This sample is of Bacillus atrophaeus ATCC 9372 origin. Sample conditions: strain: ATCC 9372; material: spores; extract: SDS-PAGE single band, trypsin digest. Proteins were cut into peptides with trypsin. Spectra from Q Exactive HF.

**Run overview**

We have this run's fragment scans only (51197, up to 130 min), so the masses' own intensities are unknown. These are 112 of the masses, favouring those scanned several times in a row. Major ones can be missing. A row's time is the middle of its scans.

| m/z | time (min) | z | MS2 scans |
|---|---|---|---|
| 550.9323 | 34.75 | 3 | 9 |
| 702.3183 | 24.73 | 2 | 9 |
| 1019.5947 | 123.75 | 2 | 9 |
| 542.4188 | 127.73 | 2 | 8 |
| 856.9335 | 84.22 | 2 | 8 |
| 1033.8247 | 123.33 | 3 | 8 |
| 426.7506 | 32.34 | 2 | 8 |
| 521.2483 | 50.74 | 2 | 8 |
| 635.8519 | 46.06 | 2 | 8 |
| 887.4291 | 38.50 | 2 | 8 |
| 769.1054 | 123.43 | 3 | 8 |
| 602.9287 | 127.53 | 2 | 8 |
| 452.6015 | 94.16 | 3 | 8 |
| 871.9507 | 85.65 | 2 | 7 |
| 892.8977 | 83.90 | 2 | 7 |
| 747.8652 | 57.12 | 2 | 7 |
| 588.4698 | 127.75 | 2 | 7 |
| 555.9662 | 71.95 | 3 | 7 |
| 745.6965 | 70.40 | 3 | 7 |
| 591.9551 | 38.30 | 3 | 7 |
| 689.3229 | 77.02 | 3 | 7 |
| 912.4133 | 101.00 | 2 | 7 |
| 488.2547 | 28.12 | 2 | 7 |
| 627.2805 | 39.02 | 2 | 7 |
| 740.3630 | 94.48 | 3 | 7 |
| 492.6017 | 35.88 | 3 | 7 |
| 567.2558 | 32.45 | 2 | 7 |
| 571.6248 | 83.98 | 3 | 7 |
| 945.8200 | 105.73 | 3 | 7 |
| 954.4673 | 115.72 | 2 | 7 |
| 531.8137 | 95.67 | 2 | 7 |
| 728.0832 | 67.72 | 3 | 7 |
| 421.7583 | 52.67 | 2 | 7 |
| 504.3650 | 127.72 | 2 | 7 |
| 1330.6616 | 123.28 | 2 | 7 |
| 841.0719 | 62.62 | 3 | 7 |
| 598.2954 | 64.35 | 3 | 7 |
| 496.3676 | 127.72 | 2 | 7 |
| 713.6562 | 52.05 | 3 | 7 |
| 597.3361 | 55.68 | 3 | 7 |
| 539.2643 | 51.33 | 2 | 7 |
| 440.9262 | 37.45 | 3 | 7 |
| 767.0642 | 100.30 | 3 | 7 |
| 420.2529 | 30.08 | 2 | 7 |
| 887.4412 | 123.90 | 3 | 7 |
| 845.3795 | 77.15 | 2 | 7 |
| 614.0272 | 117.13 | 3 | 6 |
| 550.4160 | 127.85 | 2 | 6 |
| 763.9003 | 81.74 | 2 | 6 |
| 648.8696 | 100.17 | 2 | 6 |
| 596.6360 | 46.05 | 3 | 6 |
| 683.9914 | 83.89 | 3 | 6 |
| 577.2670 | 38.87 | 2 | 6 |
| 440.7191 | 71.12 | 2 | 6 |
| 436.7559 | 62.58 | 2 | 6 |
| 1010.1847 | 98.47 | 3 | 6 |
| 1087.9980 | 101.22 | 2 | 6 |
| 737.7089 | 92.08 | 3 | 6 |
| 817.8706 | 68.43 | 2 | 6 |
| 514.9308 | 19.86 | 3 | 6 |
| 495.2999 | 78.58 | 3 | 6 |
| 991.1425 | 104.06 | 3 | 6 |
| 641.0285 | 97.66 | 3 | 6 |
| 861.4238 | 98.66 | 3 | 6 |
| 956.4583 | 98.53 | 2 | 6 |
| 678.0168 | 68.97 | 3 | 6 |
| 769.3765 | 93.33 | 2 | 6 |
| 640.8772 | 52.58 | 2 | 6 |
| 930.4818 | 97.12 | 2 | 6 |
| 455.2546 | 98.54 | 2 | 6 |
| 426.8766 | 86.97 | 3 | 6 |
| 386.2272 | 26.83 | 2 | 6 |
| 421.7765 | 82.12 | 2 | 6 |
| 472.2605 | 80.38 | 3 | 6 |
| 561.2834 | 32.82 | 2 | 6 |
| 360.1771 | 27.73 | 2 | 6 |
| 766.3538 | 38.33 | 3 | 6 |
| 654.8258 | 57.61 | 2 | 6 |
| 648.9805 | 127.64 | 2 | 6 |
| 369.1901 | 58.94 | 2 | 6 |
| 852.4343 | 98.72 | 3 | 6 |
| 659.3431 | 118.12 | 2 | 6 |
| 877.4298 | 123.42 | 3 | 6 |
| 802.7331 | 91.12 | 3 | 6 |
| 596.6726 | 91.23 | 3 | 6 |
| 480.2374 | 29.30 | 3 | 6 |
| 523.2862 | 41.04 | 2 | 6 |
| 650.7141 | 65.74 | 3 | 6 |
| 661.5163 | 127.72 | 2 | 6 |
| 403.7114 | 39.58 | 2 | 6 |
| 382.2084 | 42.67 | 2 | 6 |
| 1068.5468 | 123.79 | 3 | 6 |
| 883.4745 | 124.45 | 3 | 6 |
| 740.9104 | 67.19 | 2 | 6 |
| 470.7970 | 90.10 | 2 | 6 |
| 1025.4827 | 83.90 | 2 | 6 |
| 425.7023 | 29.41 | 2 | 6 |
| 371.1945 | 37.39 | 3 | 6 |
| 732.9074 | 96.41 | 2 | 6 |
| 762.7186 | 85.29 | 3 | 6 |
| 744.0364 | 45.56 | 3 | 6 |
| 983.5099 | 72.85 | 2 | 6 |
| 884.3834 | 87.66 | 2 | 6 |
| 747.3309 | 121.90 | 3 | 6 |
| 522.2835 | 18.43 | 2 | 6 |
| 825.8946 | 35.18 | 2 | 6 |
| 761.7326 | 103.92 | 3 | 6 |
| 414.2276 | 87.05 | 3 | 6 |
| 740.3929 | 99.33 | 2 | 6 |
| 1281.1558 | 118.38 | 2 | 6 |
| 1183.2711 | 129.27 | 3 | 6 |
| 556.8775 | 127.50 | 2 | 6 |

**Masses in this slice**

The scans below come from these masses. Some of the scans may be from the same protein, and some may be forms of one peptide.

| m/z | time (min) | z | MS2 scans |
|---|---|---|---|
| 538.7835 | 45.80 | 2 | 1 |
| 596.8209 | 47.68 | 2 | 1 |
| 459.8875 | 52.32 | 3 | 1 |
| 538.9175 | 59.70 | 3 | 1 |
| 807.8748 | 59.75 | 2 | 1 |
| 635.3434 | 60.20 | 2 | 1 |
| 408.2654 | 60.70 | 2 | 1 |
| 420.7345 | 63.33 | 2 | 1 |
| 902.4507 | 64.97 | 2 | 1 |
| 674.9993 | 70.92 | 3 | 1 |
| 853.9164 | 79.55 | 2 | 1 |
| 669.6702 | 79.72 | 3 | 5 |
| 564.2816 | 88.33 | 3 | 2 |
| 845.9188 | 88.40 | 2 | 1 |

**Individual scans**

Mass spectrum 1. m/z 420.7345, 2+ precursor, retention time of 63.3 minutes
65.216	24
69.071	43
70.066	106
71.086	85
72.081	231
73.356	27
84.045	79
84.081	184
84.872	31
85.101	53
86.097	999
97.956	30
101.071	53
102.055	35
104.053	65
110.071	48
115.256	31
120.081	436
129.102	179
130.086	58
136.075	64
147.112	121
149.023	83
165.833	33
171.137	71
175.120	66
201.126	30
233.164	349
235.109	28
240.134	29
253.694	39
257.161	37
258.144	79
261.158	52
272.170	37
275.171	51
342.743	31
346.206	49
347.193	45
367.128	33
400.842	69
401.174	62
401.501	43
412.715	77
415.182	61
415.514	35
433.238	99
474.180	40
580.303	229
Proposed sequence: LFFSAQK
Assignment confidence: near certain
Protein: Methyltransferase domain-containing protein (BATR1942_11125, A0ABM5LZC1)
Marked peaks: 84.045 = imm Q-NH3; 84.081 = imm K-NH3; 86.097 = imm L/I; 101.071 = imm Q; 120.081 = imm F; 129.102 = y_1-H2O; 130.086 = y_1-NH3; 147.112 = y_1; 233.164 = a_2; 235.109 = int(FS); 257.161 = y_2-H2O; 258.144 = y_2-NH3; 261.158 = b_2; 275.171 = y_2; 346.206 = y_3; 433.238 = y_4; 580.303 = y_5

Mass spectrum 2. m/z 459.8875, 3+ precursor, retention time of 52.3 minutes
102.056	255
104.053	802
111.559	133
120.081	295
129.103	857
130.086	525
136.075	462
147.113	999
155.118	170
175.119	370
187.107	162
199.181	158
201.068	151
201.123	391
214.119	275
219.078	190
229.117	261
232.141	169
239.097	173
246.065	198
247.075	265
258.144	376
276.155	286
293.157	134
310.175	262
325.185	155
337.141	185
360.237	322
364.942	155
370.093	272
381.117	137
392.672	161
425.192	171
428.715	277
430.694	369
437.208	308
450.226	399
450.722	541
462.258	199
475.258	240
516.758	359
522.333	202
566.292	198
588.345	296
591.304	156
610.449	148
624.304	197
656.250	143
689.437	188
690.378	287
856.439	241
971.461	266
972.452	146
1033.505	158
Proposed sequence: MDVMSRPLGDEK
Assignment confidence: very likely
Protein: ABC transporter ATP-binding protein (BATR1942_00495, A0ABM5LT88)
Marked peaks: 102.056 = imm E; 104.053 = imm M; 129.103 = y_1-H2O; 130.086 = y_1-NH3; 147.113 = y_1; 219.078 = a_2; 247.075 = b_2; 258.144 = y_2-H2O; 276.155 = y_2; 516.758 = y_9++; 566.292 = y_10++

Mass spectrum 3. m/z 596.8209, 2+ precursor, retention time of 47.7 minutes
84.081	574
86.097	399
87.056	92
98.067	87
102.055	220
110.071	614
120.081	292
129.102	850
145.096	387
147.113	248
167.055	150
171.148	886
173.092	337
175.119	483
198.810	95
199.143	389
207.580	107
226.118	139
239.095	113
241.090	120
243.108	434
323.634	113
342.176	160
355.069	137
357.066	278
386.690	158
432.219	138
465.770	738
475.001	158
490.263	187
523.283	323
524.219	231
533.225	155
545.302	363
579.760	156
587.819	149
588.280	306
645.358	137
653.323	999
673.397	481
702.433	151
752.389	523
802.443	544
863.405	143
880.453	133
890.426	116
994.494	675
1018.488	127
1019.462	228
Proposed sequence: VVNQVYEVSR
Assignment confidence: near certain
Protein: ABC transporter ATP-binding protein (BATR1942_00495, A0ABM5LT88)
Marked peaks: 87.056 = imm N; 102.055 = imm E; 171.148 = a_2; 175.119 = y_1; 199.143 = b_2; 342.176 = int(VNQ); 432.219 = y_7-NH3++; 490.263 = y_4; 523.283 = b_5-NH3; 587.819 = parent-H2O++; 653.323 = y_5; 752.389 = y_6; 880.453 = y_7; 994.494 = y_8

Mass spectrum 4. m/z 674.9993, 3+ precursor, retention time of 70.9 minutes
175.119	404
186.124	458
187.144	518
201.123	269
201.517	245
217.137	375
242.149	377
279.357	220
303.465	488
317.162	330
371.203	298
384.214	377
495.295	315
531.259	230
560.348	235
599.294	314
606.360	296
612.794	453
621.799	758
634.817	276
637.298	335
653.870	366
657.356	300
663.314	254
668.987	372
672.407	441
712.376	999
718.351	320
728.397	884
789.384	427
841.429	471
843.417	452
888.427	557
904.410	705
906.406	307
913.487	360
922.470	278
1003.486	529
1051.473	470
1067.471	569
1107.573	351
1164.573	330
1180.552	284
Proposed sequence: MGKGPQIMLYDASM[+15.9949]ISHK
Assignment confidence: near certain
Protein: YsdC (BATR1942_12190, A0ABN3ZCD1)
Marked peaks: 317.162 = b_3; 371.203 = y_3; 599.294 = b_6; 668.987 = parent-H2O+++; 712.376 = b_7; 718.351 = y_6; 789.384 = y_7; 843.417 = b_8; 904.410 = y_8; 1067.471 = y_9; 1180.552 = y_10

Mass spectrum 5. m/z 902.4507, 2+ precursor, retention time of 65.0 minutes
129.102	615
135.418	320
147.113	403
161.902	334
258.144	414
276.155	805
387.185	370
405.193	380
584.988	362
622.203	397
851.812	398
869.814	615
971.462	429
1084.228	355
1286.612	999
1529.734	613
Proposed sequence: RIEEIESNVSEIEEK
Assignment confidence: very likely
Protein: ABC transporter ATP-binding protein (BATR1942_00495, A0ABM5LT88)
Marked peaks: 129.102 = y_1-H2O; 147.113 = y_1; 258.144 = y_2-H2O; 276.155 = y_2; 387.185 = y_3-H2O; 405.193 = y_3; 971.462 = b_8; 1286.612 = b_11

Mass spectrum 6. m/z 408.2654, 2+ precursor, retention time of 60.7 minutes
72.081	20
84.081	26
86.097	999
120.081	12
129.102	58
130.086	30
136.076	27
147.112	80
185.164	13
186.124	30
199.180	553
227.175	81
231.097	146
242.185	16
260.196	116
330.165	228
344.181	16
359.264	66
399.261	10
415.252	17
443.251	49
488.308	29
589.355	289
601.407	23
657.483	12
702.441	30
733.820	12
Proposed sequence: LITEVIK
Assignment confidence: near certain
Protein: YsdC (BATR1942_12190, A0ABN3ZCD1)
Marked peaks: 72.081 = imm V; 84.081 = imm K-NH3; 86.097 = imm L/I; 129.102 = y_1-H2O; 130.086 = y_1-NH3; 147.112 = y_1; 199.180 = a_2; 227.175 = b_2; 231.097 = int(TE); 242.185 = y_2-H2O; 260.196 = y_2; 330.165 = int(TEV); 344.181 = int(ITE); 359.264 = y_3; 399.261 = parent-H2O++; 443.251 = int(ITEV); 488.308 = y_4; 589.355 = y_5; 702.441 = y_6

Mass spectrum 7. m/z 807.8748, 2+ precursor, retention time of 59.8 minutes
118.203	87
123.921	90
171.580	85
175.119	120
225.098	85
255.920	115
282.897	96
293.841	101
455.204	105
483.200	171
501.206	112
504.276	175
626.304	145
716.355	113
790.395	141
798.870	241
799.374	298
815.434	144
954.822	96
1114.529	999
Proposed sequence: EFSHPSDVPDSLER
Assignment confidence: very likely
Protein: o-succinylbenzoate synthase (menC, A0ABM5M0C1)
Marked peaks: 175.119 = y_1; 225.098 = int(SH); 483.200 = b_4-H2O; 501.206 = b_4; 504.276 = y_4; 626.304 = y_11++; 716.355 = y_6; 798.870 = parent-H2O++; 799.374 = parent-H2O++ M+1; 815.434 = y_7; 1114.529 = y_10

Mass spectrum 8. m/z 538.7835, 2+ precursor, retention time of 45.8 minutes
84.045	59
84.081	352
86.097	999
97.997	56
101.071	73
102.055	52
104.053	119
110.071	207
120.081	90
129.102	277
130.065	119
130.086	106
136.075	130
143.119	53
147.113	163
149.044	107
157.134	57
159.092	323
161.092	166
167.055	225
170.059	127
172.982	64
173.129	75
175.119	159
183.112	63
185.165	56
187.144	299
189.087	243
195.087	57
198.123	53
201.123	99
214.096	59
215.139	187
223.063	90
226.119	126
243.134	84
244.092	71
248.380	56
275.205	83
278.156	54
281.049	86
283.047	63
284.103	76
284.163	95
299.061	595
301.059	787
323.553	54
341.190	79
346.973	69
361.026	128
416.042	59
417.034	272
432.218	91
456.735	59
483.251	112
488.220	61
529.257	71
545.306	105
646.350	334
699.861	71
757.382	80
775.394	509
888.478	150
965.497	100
Proposed sequence: TSIETLQER
Assignment confidence: near certain
Protein: o-succinylbenzoate synthase (menC, A0ABM5M0C1)
Marked peaks: 84.045 = imm E-H2O; 86.097 = imm L/I; 101.071 = imm Q; 102.055 = imm E; 161.092 = a_2; 175.119 = y_1; 189.087 = b_2; 284.163 = b_3-H2O; 432.218 = y_3; 545.306 = y_4; 646.350 = y_5; 757.382 = y_6-H2O; 775.394 = y_6; 888.478 = y_7

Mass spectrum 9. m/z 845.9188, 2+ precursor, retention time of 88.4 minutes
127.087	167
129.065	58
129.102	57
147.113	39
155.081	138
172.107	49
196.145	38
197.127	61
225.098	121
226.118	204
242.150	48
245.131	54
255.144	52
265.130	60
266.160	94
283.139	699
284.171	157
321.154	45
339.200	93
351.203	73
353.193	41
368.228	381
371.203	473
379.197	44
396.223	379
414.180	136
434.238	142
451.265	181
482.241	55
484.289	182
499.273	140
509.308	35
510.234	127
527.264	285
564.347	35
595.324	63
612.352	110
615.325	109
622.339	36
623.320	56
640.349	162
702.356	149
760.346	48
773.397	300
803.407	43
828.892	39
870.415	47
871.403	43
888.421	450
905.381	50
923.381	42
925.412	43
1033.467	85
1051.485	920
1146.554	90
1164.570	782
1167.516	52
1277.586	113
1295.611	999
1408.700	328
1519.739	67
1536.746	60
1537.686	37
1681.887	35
Proposed sequence: GPQIMLYDASMISHK
Assignment confidence: near certain
Protein: YsdC (BATR1942_12190, A0ABN3ZCD1)
Marked peaks: 127.087 = a_2; 129.102 = y_1-H2O; 147.113 = y_1; 155.081 = b_2; 225.098 = int(SH); 226.118 = int(PQ); 242.150 = int(QI); 245.131 = int(IM); 255.144 = a_3; 265.130 = b_3-H2O; 266.160 = y_2-H2O; 283.139 = b_3; 284.171 = y_2; 339.200 = int(PQI); 353.193 = y_3-H2O; 368.228 = a_4; 371.203 = y_3; 379.197 = b_4-NH3; 396.223 = b_4; 484.289 = y_4; 499.273 = a_5; 510.234 = b_5-NH3; 527.264 = b_5; 612.352 = a_6; 615.325 = y_5; 622.339 = b_6-H2O; 623.320 = b_6-NH3; 640.349 = b_6; 702.356 = y_6; 773.397 = y_7; 803.407 = b_7; 870.415 = y_8-H2O; 871.403 = y_8-NH3; 888.421 = y_8; 1033.467 = y_9-H2O; 1051.485 = y_9; 1146.554 = y_10-H2O; 1164.570 = y_10; 1277.586 = y_11-H2O; 1295.611 = y_11; 1408.700 = y_12; 1519.739 = y_13-NH3; 1536.746 = y_13

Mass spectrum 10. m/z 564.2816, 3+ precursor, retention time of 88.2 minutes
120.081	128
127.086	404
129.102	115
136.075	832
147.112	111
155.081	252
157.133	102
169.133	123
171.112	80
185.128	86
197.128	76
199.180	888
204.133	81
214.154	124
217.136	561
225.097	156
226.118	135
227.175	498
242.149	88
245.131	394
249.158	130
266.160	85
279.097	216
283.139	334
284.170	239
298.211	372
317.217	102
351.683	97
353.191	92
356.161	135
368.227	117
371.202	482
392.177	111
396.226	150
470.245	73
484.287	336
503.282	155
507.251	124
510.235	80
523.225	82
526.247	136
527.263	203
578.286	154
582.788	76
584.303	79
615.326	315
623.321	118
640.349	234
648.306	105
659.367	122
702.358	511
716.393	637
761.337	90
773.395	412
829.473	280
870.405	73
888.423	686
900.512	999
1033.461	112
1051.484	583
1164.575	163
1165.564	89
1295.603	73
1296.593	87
Same neutral mass as scan 9, at another charge and at about the same time. Shared peaks include scan 9's y_4, y_5, y_6, y_7, y_8, y_9, y_10 and y_11.
Proposed sequence: GPQIMLYDASMISHK
Assignment confidence: near certain
Protein: YsdC (BATR1942_12190, A0ABN3ZCD1)
Marked peaks: 127.086 = a_2; 129.102 = y_1-H2O; 136.075 = imm Y; 147.112 = y_1; 155.081 = b_2; 214.154 = int(QI-CO); 217.136 = int(IM-CO); 225.097 = int(SH); 226.118 = int(PQ); 242.149 = int(QI); 245.131 = int(IM); 266.160 = y_2-H2O; 279.097 = int(YD); 283.139 = b_3; 284.170 = y_2; 351.683 = y_6++; 353.191 = y_3-H2O; 368.227 = a_4; 371.202 = y_3; 396.226 = b_4; 470.245 = int(PQIM); 484.287 = y_4; 510.235 = b_5-NH3; 526.247 = y_9++; 527.263 = b_5; 582.788 = y_10++; 615.326 = y_5; 623.321 = b_6-NH3; 640.349 = b_6; 648.306 = y_11++; 702.358 = y_6; 773.395 = y_7; 870.405 = y_8-H2O; 888.423 = y_8; 1051.484 = y_9; 1164.575 = y_10; 1295.603 = y_11
Probable second peptide in the scan: IIALGGVGEIGK, charge 2, m/z 563.85; its peaks: 204.133 = y_2; 227.175 = b_2; 298.211 = b_3; 317.217 = y_3; 503.282 = y_5; 659.367 = y_7; 716.393 = y_8; 829.473 = y_9; 900.512 = y_10

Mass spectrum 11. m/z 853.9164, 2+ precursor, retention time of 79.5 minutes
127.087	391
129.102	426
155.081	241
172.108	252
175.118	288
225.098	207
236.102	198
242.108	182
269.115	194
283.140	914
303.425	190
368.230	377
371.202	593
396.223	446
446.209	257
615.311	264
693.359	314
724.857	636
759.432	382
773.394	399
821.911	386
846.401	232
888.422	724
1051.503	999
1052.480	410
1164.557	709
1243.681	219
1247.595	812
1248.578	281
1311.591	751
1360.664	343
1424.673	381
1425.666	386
Relative to scan 9, this peptide measures about 16.00 Da heavier. The peaks in common include that scan's b_2, b_3, b_4, y_3, y_7, y_8, y_9 and y_10. Shifted by that mass: that scan's y_11 to 1311.591, y_12 to 1424.673.
Proposed sequence: GPQIM[+15.9949]LYDASMISHK
Assignment confidence: near certain
Protein: YsdC (BATR1942_12190, A0ABN3ZCD1)
Marked peaks: 127.087 = a_2; 129.102 = y_1-H2O; 155.081 = b_2; 225.098 = int(SH); 283.140 = b_3; 368.230 = a_4; 371.202 = y_3; 396.223 = b_4; 773.394 = y_7; 821.911 = parent-CH4SO++; 888.422 = y_8; 1051.503 = y_9; 1164.557 = y_10; 1247.595 = y_11-CH4SO; 1311.591 = y_11; 1424.673 = y_12; 1425.666 = y_12 M+1

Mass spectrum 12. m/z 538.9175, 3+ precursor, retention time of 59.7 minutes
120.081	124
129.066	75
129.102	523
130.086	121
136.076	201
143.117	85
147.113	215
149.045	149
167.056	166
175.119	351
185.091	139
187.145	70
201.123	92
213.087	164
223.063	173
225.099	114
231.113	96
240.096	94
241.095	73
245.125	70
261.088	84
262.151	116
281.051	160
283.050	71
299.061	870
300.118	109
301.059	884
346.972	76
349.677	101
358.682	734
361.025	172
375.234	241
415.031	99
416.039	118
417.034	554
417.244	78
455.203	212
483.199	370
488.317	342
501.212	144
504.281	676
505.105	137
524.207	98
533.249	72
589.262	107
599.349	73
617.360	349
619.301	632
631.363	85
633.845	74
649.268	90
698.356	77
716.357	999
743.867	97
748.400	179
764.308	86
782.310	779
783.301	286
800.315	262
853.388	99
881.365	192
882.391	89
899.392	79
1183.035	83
Same neutral mass as scan 7, at another charge and at about the same time. Shared peaks include scan 7's b_4, y_1, y_4 and y_6.
Proposed sequence: EFSHPSDVPDSLER
Assignment confidence: near certain
Protein: o-succinylbenzoate synthase (menC, A0ABM5M0C1)
Marked peaks: 120.081 = imm F; 175.119 = y_1; 300.118 = int(PSD); 349.677 = y_6-H2O++; 358.682 = y_6++; 417.244 = y_3; 483.199 = b_4-H2O; 501.212 = b_4; 504.281 = y_4; 533.249 = parent-NH3+++; 619.301 = y_5; 698.356 = y_6-H2O; 716.357 = y_6; 782.310 = b_7-H2O; 800.315 = b_7; 881.365 = b_8-H2O; 899.392 = b_8

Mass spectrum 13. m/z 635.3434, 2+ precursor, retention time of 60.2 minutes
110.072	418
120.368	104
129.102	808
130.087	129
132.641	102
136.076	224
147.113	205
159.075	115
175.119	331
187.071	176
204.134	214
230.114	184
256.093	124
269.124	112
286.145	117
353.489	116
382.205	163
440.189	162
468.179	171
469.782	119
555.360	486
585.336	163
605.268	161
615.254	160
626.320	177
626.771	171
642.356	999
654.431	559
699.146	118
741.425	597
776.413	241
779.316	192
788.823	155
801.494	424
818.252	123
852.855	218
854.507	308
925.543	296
Proposed sequence: GESAALVGPNGIGK
Assignment confidence: near certain
Protein: ABC transporter ATP-binding protein (BATR1942_00495, A0ABM5LT88)
Marked peaks: 129.102 = y_1-H2O; 130.087 = y_1-NH3; 147.113 = y_1; 159.075 = a_2; 187.071 = b_2; 204.134 = y_2; 230.114 = int(SAA); 256.093 = b_3-H2O; 269.124 = int(GPN); 585.336 = y_6; 642.356 = y_7; 741.425 = y_8; 854.507 = y_9; 925.543 = y_10
Probable second peptide in the scan: SENHFVGPLIR, charge 2, m/z 634.84; its peaks: 175.119 = y_1; 555.360 = y_5; 615.254 = b_5; 654.431 = y_6; 801.494 = y_7

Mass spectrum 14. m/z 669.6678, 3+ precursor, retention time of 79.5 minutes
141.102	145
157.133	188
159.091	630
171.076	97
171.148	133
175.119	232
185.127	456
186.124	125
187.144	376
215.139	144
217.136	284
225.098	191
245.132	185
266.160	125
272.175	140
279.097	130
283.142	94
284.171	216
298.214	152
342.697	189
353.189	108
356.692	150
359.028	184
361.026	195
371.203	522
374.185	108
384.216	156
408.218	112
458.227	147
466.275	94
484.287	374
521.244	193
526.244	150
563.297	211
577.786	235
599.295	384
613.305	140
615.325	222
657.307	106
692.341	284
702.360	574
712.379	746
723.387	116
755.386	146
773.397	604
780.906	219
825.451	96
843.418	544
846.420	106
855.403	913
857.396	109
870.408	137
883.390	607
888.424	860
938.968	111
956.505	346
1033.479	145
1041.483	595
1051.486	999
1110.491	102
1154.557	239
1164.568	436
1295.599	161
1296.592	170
Relative to scan 4, the neutral mass is about 15.99 Da lighter. Recurring here: scan 4's b_6, b_7, b_8 and y_3. Moved by the same mass: scan 4's y_6 to 702.360, y_7 to 773.397, y_8 to 888.424, y_9 to 1051.486, y_10 to 1164.568.
Proposed sequence: MGKGPQIMLYDASMISHK
Assignment confidence: near certain
Protein: YsdC (BATR1942_12190, A0ABN3ZCD1)
Marked peaks: 186.124 = int(GK); 217.136 = int(IM-CO); 225.098 = int(SH); 245.132 = int(IM); 266.160 = y_2-H2O; 279.097 = int(YD); 283.142 = int(GPQ); 284.171 = y_2; 353.189 = y_3-H2O; 356.692 = b_7++; 371.203 = y_3; 374.185 = b_4; 466.275 = y_4-H2O; 484.287 = y_4; 526.244 = y_9++; 599.295 = b_6; 615.325 = y_5; 702.360 = y_6; 712.379 = b_7; 755.386 = y_7-H2O; 773.397 = y_7; 843.418 = b_8; 870.408 = y_8-H2O; 888.424 = y_8; 956.505 = b_9; 1033.479 = y_9-H2O; 1051.486 = y_9; 1164.568 = y_10; 1295.599 = y_11; 1296.592 = y_11 M+1

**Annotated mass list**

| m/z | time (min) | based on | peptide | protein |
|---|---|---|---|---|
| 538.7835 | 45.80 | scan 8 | TSIETLQER | menC |
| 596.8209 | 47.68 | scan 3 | VVNQVYEVSR | ABC transporter ATP-binding protein (A0ABM5LT88) |
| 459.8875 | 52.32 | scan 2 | MDVMSRPLGDEK | ABC transporter ATP-binding protein (A0ABM5LT88) |
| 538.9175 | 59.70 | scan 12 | EFSHPSDVPDSLER | menC |
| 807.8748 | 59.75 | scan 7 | EFSHPSDVPDSLER | menC |
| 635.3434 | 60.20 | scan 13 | GESAALVGPNGIGK | ABC transporter ATP-binding protein (A0ABM5LT88) |
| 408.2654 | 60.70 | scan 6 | LITEVIK | YsdC (A0ABN3ZCD1) |
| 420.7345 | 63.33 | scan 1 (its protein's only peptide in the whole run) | LFFSAQK | Methyltransferase domain-containing protein (A0ABM5LZC1) (rests on one peptide) |
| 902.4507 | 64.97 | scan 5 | RIEEIESNVSEIEEK | ABC transporter ATP-binding protein (A0ABM5LT88) |
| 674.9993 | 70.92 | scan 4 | MGKGPQIMLYDASM[+15.9949]ISHK | YsdC (A0ABN3ZCD1) |
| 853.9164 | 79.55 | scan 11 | GPQIM[+15.9949]LYDASMISHK | YsdC (A0ABN3ZCD1) |
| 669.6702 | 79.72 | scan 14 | MGKGPQIMLYDASMISHK | YsdC (A0ABN3ZCD1) |
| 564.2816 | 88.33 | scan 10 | GPQIMLYDASMISHK | YsdC (A0ABN3ZCD1) |
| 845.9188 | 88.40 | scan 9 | GPQIMLYDASMISHK | YsdC (A0ABN3ZCD1) |

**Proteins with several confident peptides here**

- Scans 2, 3, 5 and 13: 4 peptides of ABC transporter ATP-binding protein (BATR1942_00495, A0ABM5LT88). These scans cover residues 224-233, 298-309, 352-365 and 579-593 of its 642 residues.
- Scans 4, 6, 9, 10, 11 and 14: 3 peptides of YsdC (BATR1942_12190, A0ABN3ZCD1). These scans cover residues 256-273 and 342-348 of its 361 residues.
- Scans 7, 8 and 12: 2 peptides of o-succinylbenzoate synthase (menC, A0ABM5M0C1). These scans cover residues 22-30 and 81-94 of its 371 residues.